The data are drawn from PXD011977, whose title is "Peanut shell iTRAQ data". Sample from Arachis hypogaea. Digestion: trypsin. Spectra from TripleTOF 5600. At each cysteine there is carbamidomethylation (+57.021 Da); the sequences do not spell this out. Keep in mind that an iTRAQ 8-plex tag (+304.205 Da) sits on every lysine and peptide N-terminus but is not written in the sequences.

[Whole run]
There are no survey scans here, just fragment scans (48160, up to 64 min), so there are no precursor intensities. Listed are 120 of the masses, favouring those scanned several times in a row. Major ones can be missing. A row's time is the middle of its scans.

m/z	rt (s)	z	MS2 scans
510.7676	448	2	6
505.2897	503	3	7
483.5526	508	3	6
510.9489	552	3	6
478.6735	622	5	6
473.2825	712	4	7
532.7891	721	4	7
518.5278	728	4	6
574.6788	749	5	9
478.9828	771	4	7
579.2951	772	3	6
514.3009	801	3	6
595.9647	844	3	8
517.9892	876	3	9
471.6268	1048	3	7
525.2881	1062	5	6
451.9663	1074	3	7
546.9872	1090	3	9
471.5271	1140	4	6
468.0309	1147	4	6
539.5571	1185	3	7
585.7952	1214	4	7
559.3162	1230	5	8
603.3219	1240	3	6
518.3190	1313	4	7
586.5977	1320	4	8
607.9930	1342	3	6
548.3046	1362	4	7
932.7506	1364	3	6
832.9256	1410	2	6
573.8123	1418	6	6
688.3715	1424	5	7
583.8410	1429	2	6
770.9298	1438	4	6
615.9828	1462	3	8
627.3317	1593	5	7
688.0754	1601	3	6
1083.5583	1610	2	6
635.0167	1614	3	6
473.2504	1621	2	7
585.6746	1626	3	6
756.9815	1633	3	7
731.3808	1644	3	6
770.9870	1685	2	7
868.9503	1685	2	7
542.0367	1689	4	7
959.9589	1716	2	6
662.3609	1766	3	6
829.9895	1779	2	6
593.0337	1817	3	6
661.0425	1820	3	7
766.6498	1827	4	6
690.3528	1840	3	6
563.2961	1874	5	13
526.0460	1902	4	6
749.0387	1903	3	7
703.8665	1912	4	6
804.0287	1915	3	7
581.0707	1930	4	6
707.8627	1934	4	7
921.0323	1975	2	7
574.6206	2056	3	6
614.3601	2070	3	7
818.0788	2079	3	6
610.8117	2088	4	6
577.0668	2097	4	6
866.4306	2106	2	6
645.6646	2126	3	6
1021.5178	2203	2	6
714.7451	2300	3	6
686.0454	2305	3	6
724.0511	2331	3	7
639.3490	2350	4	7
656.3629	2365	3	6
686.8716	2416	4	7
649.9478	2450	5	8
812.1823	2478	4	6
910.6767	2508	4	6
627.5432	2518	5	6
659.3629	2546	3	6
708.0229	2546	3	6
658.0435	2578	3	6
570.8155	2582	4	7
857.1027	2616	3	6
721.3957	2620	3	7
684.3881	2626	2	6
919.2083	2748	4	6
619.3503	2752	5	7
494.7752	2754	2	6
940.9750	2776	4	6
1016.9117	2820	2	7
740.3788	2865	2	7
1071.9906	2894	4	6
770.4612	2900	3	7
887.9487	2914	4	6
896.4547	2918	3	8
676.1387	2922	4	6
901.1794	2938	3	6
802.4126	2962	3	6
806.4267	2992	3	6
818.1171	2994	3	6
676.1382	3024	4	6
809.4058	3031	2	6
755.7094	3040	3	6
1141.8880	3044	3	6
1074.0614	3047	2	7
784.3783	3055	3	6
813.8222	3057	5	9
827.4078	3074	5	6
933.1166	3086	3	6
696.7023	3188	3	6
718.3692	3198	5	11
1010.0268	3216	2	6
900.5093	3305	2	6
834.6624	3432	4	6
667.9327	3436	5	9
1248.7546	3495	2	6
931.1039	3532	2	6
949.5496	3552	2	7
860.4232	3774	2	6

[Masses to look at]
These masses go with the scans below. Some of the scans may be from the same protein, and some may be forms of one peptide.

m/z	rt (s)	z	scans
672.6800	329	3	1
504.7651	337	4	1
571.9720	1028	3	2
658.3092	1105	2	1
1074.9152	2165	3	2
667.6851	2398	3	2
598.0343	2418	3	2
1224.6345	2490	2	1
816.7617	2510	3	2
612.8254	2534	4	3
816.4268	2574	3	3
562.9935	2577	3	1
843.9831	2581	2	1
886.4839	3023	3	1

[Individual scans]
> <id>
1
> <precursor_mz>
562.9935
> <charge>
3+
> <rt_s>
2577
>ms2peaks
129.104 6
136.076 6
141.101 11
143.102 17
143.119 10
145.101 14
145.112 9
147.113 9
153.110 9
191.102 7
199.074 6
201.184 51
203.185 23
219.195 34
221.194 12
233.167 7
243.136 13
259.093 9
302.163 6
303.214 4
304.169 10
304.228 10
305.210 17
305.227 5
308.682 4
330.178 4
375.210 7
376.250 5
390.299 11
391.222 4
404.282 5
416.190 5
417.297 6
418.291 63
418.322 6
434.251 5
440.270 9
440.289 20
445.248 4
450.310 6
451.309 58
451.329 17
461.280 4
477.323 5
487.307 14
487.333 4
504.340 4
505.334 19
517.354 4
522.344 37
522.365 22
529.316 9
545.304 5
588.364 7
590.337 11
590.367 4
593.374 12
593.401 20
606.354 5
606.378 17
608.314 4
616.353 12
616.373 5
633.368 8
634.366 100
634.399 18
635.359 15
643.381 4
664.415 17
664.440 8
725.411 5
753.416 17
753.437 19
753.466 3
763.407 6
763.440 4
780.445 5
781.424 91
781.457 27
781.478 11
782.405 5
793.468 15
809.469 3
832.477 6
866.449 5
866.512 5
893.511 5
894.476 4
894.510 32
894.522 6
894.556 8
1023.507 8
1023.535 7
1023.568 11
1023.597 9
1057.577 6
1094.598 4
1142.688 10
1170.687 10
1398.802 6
Candidate sequences:
* LSEFLEAAAK [99%]
Fragment matches:
m/z 522.365: y2
m/z 593.401: y3
m/z 664.440: y4
m/z 793.468: y5
m/z 635.359: y9++
m/z 418.291: b1
m/z 505.334: b2
m/z 634.366: b3
m/z 781.424: b4
m/z 894.522: b5
m/z 1023.568: b6
m/z 1094.598: b7
m/z 616.353: b3-H2O
m/z 763.440: b4-H2O
m/z 390.299: a1
m/z 606.378: a3
m/z 305.210: cleaved tag

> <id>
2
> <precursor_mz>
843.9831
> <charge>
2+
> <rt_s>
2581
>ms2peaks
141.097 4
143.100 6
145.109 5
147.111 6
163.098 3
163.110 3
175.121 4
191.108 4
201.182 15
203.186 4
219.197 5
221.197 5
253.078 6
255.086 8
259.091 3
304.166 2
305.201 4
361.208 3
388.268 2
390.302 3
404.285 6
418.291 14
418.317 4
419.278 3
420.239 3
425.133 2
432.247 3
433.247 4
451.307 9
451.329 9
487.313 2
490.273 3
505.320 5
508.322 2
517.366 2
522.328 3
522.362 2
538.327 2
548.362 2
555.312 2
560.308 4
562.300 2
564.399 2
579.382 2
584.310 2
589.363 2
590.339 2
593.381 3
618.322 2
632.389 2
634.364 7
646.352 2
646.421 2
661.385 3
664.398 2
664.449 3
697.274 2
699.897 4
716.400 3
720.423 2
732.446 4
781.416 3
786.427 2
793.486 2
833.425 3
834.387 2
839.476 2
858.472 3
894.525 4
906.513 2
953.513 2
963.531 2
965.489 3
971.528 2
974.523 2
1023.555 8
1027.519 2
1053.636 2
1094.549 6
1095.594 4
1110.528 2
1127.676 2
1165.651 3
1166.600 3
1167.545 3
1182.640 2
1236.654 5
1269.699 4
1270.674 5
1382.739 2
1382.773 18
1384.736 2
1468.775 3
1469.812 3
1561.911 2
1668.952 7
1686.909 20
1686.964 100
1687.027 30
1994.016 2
The same neutral mass as scan 1, at another charge and at about the same time. The peaks in common include scan 1's b1, b3, b5, b6, y2 and y5.
Candidate sequences:
* LSEFLEAAAK [90%]
Fragment matches:
m/z 522.362: y2
m/z 593.381: y3
m/z 793.486: y5
m/z 1053.636: y7
m/z 1182.640: y8
m/z 1269.699: y9
m/z 418.291: b1
m/z 505.320: b2
m/z 634.364: b3
m/z 894.525: b5
m/z 1023.555: b6
m/z 1165.651: b8
m/z 1236.654: b9
m/z 487.313: b2-H2O
m/z 390.302: a1

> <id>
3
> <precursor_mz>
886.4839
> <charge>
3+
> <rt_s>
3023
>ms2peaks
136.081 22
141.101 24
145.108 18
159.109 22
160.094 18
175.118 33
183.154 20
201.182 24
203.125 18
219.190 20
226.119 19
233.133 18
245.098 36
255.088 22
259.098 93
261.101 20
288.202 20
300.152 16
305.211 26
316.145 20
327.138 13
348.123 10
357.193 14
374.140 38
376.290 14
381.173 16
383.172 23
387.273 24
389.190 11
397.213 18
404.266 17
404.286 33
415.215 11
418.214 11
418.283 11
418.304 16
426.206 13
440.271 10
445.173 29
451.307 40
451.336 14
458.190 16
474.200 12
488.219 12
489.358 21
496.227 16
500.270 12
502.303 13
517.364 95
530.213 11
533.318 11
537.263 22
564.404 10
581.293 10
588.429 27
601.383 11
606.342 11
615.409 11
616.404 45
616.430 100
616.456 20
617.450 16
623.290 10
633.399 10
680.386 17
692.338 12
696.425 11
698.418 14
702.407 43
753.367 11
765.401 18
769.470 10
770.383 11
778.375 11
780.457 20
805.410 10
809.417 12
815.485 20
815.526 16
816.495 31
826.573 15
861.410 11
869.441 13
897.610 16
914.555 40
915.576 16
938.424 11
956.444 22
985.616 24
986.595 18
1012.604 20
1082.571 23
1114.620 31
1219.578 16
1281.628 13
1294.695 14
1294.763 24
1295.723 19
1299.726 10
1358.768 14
Candidate sequences:
* VLVPIADGTEPM[Oxidation]EAVITVDVLR [99%]
Fragment matches:
m/z 175.118: y1
m/z 288.202: y2
m/z 387.273: y3
m/z 502.303: y4
m/z 702.407: y6
m/z 815.485: y7
m/z 914.555: y8
m/z 985.616: y9
m/z 404.286: b1
m/z 517.364: b2
m/z 616.430: b3
m/z 826.573: b5
m/z 897.610: b6
m/z 1299.726: b10
m/z 376.290: a1
m/z 588.429: a3
m/z 300.152: IAD internal
m/z 348.123: M[Oxidation]EA internal
m/z 415.215: TVDV internal
m/z 445.173: PM[Oxidation]EA internal
m/z 305.211: cleaved tag

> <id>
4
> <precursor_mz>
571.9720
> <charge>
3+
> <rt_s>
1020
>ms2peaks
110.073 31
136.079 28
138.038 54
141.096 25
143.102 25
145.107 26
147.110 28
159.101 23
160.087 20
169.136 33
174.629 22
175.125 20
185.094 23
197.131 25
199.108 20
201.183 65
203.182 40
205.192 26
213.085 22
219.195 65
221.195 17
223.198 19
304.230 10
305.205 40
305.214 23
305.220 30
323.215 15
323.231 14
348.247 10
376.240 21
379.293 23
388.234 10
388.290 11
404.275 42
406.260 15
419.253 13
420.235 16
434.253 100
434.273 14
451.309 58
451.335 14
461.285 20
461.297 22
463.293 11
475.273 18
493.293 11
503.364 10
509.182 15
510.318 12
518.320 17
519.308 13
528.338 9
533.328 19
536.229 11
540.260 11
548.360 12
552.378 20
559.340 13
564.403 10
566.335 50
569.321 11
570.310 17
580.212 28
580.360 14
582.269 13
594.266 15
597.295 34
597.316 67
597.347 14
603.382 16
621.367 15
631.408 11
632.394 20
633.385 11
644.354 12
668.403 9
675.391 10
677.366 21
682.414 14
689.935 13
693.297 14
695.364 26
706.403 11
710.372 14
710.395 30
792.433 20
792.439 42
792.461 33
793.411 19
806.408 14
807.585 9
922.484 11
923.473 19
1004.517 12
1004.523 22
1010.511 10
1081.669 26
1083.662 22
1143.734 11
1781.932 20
Candidate sequences:
* EYIPDPEDK [99%]
Fragment matches:
m/z 451.309: y1
m/z 566.335: y2
m/z 792.439: y4
m/z 1004.523: y6
m/z 434.253: b1
m/z 597.316: b2
m/z 710.395: b3
m/z 922.484: b5
m/z 677.366: y3-H2O
m/z 406.260: a1
m/z 569.321: a2
m/z 682.414: a3
m/z 305.214: cleaved tag

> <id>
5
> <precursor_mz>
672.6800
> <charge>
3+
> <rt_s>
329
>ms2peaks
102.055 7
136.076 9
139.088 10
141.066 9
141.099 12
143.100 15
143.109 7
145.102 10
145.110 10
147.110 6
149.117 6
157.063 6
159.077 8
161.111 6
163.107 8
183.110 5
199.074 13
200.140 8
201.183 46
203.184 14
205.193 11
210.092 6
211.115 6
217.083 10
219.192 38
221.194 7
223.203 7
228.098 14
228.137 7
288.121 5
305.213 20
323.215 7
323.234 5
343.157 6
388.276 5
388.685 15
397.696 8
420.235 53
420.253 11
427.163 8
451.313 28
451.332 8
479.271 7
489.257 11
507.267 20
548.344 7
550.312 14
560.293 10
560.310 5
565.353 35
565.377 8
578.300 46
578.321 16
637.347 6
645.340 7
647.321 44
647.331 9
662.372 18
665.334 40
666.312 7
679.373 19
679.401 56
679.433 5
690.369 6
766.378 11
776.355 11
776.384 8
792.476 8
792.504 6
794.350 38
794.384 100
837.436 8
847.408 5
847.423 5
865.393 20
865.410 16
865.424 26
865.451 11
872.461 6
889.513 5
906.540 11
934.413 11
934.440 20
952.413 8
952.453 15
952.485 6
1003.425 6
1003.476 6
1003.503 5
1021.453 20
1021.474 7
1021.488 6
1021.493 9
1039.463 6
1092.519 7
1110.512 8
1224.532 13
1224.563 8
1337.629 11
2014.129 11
Candidate sequences:
* DSASEASSANLNNK [99%]
Fragment matches:
m/z 451.313: y1
m/z 565.353: y2
m/z 679.401: y3
m/z 792.476: y4
m/z 906.540: y5
m/z 420.235: b1
m/z 507.267: b2
m/z 578.300: b3
m/z 665.334: b4
m/z 794.384: b5
m/z 865.424: b6
m/z 952.453: b7
m/z 1039.463: b8
m/z 1110.512: b9
m/z 1224.563: b10
m/z 1337.629: b11
m/z 548.344: y2-NH3
m/z 662.372: y3-NH3
m/z 889.513: y5-NH3
m/z 489.257: b2-H2O
m/z 560.293: b3-H2O
m/z 647.331: b4-H2O
m/z 776.384: b5-H2O
m/z 847.408: b6-H2O
m/z 934.440: b7-H2O
m/z 1021.474: b8-H2O
m/z 1092.519: b9-H2O
m/z 479.271: a2
m/z 550.312: a3
m/z 766.378: a5
m/z 141.066: SA-H2O internal
m/z 159.077: SA internal
m/z 102.055: immonium E
m/z 305.213: cleaved tag

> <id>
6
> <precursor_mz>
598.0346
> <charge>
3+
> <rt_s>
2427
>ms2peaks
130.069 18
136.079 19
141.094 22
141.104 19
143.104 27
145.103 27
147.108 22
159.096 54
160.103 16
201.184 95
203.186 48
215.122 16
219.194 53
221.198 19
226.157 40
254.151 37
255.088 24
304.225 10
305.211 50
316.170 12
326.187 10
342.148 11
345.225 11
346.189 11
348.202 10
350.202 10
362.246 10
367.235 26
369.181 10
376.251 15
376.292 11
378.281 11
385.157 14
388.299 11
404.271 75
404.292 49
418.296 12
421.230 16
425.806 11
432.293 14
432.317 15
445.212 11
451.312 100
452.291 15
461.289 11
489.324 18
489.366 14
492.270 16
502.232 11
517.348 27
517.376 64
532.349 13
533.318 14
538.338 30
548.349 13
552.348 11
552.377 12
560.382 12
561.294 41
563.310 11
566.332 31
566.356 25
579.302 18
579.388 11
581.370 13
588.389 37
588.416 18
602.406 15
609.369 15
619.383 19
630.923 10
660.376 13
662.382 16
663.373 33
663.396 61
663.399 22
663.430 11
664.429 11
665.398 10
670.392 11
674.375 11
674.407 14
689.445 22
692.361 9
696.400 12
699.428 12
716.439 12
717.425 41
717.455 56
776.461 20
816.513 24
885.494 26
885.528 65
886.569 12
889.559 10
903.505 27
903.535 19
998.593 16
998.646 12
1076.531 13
Candidate sequences:
* VLAEVSLLPDK [95%]
Fragment matches:
m/z 451.312: y1
m/z 566.356: y2
m/z 663.399: y3
m/z 889.559: y5
m/z 538.338: y7++
m/z 717.455: b4
m/z 816.513: b5
m/z 903.535: b6
m/z 699.428: b4-H2O
m/z 885.528: b6-H2O
m/z 376.292: a1
m/z 489.366: a2
m/z 305.211: cleaved tag

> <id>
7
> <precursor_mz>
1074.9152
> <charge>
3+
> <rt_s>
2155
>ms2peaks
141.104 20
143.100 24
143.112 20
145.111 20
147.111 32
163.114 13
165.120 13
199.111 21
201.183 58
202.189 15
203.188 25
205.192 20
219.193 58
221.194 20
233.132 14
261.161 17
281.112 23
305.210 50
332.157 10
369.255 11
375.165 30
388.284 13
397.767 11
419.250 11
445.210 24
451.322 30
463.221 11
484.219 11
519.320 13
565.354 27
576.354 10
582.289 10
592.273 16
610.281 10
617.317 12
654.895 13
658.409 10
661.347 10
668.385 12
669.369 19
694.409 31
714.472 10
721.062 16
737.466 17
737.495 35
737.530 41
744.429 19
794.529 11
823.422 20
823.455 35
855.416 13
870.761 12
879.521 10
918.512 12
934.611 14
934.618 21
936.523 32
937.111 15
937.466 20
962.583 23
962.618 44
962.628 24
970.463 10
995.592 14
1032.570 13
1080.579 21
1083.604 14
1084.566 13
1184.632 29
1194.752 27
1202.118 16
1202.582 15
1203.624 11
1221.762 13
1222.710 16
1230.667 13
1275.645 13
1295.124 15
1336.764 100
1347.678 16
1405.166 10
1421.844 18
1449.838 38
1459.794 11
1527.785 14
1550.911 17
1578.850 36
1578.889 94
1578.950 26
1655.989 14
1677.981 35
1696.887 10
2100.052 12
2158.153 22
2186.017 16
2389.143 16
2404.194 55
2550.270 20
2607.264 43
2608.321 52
Candidate sequences:
* KGPAPYNLEVPTYTFLEENK [99%]
Fragment matches:
m/z 451.322: y1
m/z 565.354: y2
m/z 694.409: y3
m/z 823.455: y4
m/z 936.523: y5
m/z 1083.604: y6
m/z 1184.632: y7
m/z 1347.678: y8
m/z 737.495: b1
m/z 369.255: b1++
m/z 794.529: b2
m/z 397.767: b2++
m/z 962.628: b4
m/z 1222.710: b6
m/z 1336.764: b7
m/z 1449.838: b8
m/z 1578.889: b9
m/z 1677.981: b10
m/z 918.512: y5-H2O
m/z 1527.785: y10-H2O
m/z 879.521: b11-NH3++
m/z 934.618: a4
m/z 1550.911: a9
m/z 332.157: APY internal
m/z 375.165: PYN internal
m/z 610.281: PTYTF internal
m/z 305.210: cleaved tag

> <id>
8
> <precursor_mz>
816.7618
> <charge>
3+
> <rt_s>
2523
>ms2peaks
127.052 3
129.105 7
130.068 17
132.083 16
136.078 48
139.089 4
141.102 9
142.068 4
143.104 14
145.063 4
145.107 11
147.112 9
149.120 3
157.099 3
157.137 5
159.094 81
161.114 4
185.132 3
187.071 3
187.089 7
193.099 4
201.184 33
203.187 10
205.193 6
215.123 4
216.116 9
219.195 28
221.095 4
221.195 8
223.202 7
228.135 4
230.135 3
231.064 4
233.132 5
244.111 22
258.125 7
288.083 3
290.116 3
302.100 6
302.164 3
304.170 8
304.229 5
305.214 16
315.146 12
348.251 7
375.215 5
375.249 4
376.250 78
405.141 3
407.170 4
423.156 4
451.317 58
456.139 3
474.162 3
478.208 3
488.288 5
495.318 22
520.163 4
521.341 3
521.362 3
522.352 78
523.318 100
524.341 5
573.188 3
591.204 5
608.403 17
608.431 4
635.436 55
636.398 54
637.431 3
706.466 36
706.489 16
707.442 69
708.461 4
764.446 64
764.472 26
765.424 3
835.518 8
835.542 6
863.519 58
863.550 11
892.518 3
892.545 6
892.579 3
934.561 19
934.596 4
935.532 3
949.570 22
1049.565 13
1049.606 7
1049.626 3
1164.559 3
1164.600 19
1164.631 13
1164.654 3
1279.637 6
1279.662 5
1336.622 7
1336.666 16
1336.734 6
Candidate sequences:
* AFIAGVADDN[Deamidated]GYGWAIAK [99%]
Fragment matches:
m/z 451.317: y1
m/z 522.352: y2
m/z 635.436: y3
m/z 706.466: y4
m/z 892.545: y5
m/z 949.570: y6
m/z 376.250: b1
m/z 523.318: b2
m/z 636.398: b3
m/z 707.442: b4
m/z 764.472: b5
m/z 863.519: b6
m/z 934.561: b7
m/z 1049.606: b8
m/z 1164.631: b9
m/z 1279.637: b10
m/z 1336.666: b11
m/z 348.251: a1
m/z 495.318: a2
m/z 608.403: a3
m/z 187.071: AD internal
m/z 228.135: AGV internal
m/z 288.083: DN[Deamidated]G internal
m/z 407.170: YGW internal
m/z 478.208: YGWA internal
m/z 136.078: immonium Y
m/z 159.094: immonium W

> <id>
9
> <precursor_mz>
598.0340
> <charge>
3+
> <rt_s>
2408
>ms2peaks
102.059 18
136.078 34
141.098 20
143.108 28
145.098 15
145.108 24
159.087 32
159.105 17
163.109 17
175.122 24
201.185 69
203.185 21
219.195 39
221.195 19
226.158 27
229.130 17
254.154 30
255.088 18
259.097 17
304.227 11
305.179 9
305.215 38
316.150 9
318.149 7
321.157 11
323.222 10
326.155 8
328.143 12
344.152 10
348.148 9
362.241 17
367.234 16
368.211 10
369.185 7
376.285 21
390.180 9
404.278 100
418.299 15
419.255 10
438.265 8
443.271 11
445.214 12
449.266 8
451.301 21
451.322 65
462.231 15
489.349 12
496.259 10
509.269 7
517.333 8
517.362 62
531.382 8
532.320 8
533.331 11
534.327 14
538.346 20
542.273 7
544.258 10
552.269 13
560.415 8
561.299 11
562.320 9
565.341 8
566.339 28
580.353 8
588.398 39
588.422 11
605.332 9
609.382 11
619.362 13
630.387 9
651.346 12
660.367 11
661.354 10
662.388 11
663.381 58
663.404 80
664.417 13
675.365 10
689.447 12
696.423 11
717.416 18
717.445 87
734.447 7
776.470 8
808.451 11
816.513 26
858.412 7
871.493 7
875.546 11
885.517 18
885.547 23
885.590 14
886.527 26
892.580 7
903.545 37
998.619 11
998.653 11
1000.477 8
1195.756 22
Same precursor as scan 6 and at about the same time. The peaks in common include scan 6's b4, b5, b6, y1, y3 and y7++.
Candidate sequences:
* VLAEVSLLPDK [99%]
Fragment matches:
m/z 451.322: y1
m/z 566.339: y2
m/z 663.404: y3
m/z 776.470: y4
m/z 538.346: y7++
m/z 404.278: b1
m/z 517.362: b2
m/z 588.398: b3
m/z 717.445: b4
m/z 816.513: b5
m/z 903.545: b6
m/z 885.547: b6-H2O
m/z 998.619: b7-H2O
m/z 376.285: a1
m/z 560.415: a3
m/z 689.447: a4
m/z 875.546: a6
m/z 316.150: EVS internal
m/z 305.215: cleaved tag

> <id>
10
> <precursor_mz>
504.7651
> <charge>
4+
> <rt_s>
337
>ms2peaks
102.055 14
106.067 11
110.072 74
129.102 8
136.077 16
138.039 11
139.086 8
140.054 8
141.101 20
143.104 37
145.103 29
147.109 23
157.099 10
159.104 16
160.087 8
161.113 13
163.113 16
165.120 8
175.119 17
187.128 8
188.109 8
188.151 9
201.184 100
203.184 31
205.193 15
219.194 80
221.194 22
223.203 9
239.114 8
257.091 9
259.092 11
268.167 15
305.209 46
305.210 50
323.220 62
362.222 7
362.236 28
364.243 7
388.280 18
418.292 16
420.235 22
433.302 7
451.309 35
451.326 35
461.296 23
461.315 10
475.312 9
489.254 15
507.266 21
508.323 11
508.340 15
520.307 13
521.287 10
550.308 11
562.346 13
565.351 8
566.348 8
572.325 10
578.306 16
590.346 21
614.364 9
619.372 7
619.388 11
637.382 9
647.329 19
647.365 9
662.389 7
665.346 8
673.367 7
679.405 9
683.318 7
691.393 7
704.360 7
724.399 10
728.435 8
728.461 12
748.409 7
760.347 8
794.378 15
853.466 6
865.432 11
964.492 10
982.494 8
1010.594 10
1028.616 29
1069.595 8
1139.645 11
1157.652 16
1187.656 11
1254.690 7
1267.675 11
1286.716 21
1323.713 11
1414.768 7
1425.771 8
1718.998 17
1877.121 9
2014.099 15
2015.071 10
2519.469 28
The same neutral mass as scan 5, at another charge and at about the same time. Shared peaks include that scan's b1, b2, b3, b4, b5, b6, y2 and y3.
Candidate sequences:
* DSASEASSANLNNK [90%]
Fragment matches:
m/z 451.326: y1
m/z 565.351: y2
m/z 679.405: y3
m/z 420.235: b1
m/z 507.266: b2
m/z 578.306: b3
m/z 665.346: b4
m/z 794.378: b5
m/z 865.432: b6
m/z 662.389: y3-NH3
m/z 489.254: b2-H2O
m/z 647.329: b4-H2O
m/z 550.308: a3
m/z 102.055: immonium E
m/z 305.210: cleaved tag

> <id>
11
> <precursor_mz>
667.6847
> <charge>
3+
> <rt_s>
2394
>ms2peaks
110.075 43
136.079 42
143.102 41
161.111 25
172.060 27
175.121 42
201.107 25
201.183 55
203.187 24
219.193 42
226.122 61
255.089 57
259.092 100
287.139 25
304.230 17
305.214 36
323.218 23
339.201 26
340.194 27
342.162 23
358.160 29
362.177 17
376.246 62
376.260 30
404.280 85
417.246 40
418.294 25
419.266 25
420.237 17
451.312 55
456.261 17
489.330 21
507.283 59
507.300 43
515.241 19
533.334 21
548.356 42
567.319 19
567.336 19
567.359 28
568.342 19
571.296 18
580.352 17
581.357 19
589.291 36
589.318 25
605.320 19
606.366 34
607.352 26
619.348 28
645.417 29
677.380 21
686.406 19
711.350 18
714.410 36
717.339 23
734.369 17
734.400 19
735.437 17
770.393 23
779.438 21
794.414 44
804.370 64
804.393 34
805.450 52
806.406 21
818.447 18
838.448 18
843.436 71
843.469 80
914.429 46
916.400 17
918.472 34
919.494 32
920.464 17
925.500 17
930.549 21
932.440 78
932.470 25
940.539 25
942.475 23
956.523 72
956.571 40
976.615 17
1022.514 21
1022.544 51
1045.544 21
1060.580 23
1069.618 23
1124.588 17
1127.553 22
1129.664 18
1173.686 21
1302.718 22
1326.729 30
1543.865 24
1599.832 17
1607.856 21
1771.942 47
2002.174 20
Candidate sequences:
* VYFELIQSQGDIER [99%]
Fragment matches:
m/z 175.121: y1
m/z 417.246: y3
m/z 589.291: y5
m/z 717.339: y6
m/z 804.393: y7
m/z 932.440: y8
m/z 1045.544: y9
m/z 404.280: b1
m/z 567.336: b2
m/z 714.410: b3
m/z 843.469: b4
m/z 956.523: b5
m/z 1069.618: b6
m/z 287.139: y2-NH3
m/z 515.241: y4-NH3
m/z 914.429: y8-H2O
m/z 571.296: y10-NH3++
m/z 686.406: a3
m/z 358.160: DIE internal
m/z 305.214: cleaved tag

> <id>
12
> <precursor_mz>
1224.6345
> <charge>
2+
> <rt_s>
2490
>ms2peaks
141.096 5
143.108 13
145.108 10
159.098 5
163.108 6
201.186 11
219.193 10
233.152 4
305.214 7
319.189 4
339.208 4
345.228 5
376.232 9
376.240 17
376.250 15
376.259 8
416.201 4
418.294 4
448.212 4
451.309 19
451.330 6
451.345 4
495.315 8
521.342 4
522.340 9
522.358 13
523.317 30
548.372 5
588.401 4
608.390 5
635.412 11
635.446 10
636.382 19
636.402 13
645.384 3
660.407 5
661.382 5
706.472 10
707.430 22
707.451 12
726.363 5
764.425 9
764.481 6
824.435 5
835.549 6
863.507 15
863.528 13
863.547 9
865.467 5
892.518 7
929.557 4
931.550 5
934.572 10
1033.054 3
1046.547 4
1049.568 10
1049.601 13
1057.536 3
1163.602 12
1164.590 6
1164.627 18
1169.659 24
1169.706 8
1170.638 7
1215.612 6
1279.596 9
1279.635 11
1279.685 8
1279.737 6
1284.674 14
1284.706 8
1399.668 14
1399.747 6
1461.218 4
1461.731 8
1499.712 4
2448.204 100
The same neutral mass as scan 8, at another charge. Recurring here: that scan's b6, b7, b8, b9, b10, y2, y3 and y4.
Candidate sequences:
* AFIAGVADDN[Deamidated]GYGWAIAK [99%]
Fragment matches:
m/z 522.358: y2
m/z 635.446: y3
m/z 706.472: y4
m/z 1169.659: y8
m/z 1284.674: y9
m/z 376.250: b1
m/z 523.317: b2
m/z 636.402: b3
m/z 707.430: b4
m/z 863.528: b6
m/z 934.572: b7
m/z 1049.601: b8
m/z 1164.627: b9
m/z 1279.635: b10
m/z 1499.712: b12
m/z 495.315: a2
m/z 305.214: cleaved tag

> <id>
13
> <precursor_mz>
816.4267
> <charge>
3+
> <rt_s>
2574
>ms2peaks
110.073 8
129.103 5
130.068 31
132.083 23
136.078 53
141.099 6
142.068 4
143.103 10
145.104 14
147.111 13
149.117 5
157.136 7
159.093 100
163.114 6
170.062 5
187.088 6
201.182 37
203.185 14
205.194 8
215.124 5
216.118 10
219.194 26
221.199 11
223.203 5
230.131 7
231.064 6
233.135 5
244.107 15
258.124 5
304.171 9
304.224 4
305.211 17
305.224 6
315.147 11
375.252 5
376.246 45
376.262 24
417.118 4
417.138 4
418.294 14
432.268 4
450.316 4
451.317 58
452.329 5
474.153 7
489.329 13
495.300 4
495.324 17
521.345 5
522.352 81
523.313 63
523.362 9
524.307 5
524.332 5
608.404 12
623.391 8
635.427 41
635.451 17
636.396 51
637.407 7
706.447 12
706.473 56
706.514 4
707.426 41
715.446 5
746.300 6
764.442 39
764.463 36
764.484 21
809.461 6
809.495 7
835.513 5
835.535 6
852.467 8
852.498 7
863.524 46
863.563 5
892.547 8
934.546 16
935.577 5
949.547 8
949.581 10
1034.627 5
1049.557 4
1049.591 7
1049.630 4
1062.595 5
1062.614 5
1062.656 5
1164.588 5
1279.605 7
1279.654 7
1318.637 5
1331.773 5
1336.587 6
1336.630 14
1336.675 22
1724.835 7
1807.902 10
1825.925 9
Relative to scan 12, the neutral mass is about 1.00 Da lighter. Shared peaks include that scan's b1, b2, b3, b4, b6, b8, y2 and y4.
Candidate sequences:
* AFIAGVADDNGYGWAIAK [90%]
Fragment matches:
m/z 451.317: y1
m/z 522.352: y2
m/z 635.427: y3
m/z 706.473: y4
m/z 892.547: y5
m/z 949.581: y6
m/z 376.246: b1
m/z 523.313: b2
m/z 636.396: b3
m/z 707.426: b4
m/z 764.463: b5
m/z 863.524: b6
m/z 934.546: b7
m/z 1049.591: b8
m/z 1318.637: b11-NH3
m/z 1724.835: b14-NH3
m/z 495.324: a2
m/z 608.404: a3
m/z 835.535: a6
m/z 244.107: GW internal
m/z 258.124: WA internal
m/z 136.078: immonium Y
m/z 159.093: immonium W
m/z 305.211: cleaved tag

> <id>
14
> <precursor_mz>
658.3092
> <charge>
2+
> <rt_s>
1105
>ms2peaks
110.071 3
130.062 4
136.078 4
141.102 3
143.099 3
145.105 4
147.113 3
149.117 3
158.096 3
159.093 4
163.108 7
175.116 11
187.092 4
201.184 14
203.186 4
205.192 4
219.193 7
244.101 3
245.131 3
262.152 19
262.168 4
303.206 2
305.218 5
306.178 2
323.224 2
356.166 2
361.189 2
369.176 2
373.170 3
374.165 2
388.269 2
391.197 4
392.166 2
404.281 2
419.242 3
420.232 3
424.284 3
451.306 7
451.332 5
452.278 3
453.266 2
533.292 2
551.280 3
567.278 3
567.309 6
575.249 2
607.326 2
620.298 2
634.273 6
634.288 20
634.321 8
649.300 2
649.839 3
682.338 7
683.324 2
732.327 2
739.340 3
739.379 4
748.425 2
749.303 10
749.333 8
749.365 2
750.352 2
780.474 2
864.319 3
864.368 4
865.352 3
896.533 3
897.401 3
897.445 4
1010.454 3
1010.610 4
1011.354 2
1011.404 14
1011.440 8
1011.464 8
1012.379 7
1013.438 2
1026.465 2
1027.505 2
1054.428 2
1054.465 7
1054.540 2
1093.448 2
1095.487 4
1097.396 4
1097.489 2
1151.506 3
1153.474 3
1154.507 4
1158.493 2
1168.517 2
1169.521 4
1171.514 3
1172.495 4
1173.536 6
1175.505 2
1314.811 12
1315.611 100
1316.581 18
Candidate sequences:
* FDDGWESR [99%]
Fragment matches:
m/z 175.116: y1
m/z 262.152: y2
m/z 391.197: y3
m/z 634.288: y5
m/z 749.333: y6
m/z 452.278: b1
m/z 567.309: b2
m/z 682.338: b3
m/z 1054.465: b6
m/z 374.165: y3-NH3
m/z 424.284: a1
m/z 649.300: precursor-H2O++
m/z 159.093: immonium W

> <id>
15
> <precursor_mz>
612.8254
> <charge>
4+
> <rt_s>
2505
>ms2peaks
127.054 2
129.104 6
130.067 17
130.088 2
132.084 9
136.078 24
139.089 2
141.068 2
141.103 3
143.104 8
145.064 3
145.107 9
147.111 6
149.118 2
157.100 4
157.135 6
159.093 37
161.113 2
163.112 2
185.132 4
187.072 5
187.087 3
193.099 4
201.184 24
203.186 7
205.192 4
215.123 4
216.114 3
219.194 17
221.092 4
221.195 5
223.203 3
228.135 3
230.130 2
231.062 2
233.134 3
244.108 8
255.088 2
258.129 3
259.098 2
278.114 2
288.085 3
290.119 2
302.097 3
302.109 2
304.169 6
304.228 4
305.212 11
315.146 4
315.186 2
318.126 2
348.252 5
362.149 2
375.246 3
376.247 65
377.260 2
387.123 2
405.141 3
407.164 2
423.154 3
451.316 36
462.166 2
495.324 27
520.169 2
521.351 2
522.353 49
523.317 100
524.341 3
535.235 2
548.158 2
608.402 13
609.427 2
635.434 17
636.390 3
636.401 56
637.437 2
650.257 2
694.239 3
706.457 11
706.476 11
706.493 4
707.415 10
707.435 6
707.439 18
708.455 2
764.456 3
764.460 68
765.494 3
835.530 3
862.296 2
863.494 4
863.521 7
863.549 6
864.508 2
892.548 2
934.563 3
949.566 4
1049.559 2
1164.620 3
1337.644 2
Same neutral mass as scan 8, at another charge and at about the same time. Shared peaks include that scan's b7, b9, y1, y2, y3, y4, y5 and y6.
Candidate sequences:
* AFIAGVADDN[Deamidated]GYGWAIAK [75%]
* AFIAGVADDNGYGWAIAK as its M+1 isotope [15%]
Either deamidation, or the instrument picked a heavier isotope.
Fragment matches for the first candidate:
m/z 451.316: y1
m/z 522.353: y2
m/z 635.434: y3
m/z 706.476: y4
m/z 892.548: y5
m/z 949.566: y6
m/z 376.247: b1
m/z 523.317: b2
m/z 636.401: b3
m/z 707.439: b4
m/z 764.460: b5
m/z 863.521: b6
m/z 934.563: b7
m/z 1164.620: b9
m/z 348.252: a1
m/z 495.324: a2
m/z 608.402: a3
m/z 835.530: a6
m/z 187.072: AD internal
m/z 216.114: GW-CO internal
m/z 221.092: GY internal
m/z 228.135: AGV internal
m/z 231.062: DD internal
m/z 244.108: GW internal
m/z 278.114: GYG internal
m/z 302.097: ADD internal
m/z 315.146: GWA internal
m/z 136.078: immonium Y
m/z 159.093: immonium W
m/z 305.212: cleaved tag

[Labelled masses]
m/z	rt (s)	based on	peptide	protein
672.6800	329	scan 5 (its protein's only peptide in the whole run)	DSASEASSANLNNK	DUF4057 domain-containing protein (A0A445B915) (rests on one peptide)
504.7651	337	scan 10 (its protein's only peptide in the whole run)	DSASEASSANLNNK	DUF4057 domain-containing protein (A0A445B915) (rests on one peptide)
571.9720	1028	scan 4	EYIPDPEDK	Calreticulin (A0A445BKU9)
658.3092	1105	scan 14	FDDGWESR	Calreticulin (A0A445BKU9)
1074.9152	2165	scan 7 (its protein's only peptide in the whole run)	KGPAPYNLEVPTYTFLEENK	quinol--cytochrome-c reductase (A0A444YS04) (rests on one peptide)
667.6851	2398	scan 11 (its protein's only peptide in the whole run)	VYFELIQSQGDIER	AAA+ ATPase domain-containing protein (A0A444WRY6) (rests on one peptide)
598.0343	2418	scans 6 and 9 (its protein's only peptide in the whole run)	VLAEVSLLPDK	FG-GAP repeat-containing protein (A0A444Z9E2) (rests on one peptide)
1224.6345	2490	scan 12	AFIAGVADDN[Deamidated]GYGWAIAK	ENR1-3
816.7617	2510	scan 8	AFIAGVADDN[Deamidated]GYGWAIAK	ENR1-3
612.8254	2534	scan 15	AFIAGVADDN[Deamidated]GYGWAIAK (uncertain)	ENR1-3
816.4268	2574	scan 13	AFIAGVADDNGYGWAIAK	ENR1-3
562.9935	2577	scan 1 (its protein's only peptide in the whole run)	LSEFLEAAAK	Importin N-terminal domain-containing protein (A0A444XUK2) (rests on one peptide)
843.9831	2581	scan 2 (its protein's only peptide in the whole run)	LSEFLEAAAK	Importin N-terminal domain-containing protein (A0A444XUK2) (rests on one peptide)
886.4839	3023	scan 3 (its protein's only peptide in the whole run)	VLVPIADGTEPM[Oxidation]EAVITVDVLR	DJ-1/PfpI domain-containing protein (A0A445CI93) (rests on one peptide)

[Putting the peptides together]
- Scans 4 and 14: 2 peptides of Calreticulin (Ahy_A09g044816, A0A445BKU9). These scans cover residues 32-39 and 228-236 of its 417 residues.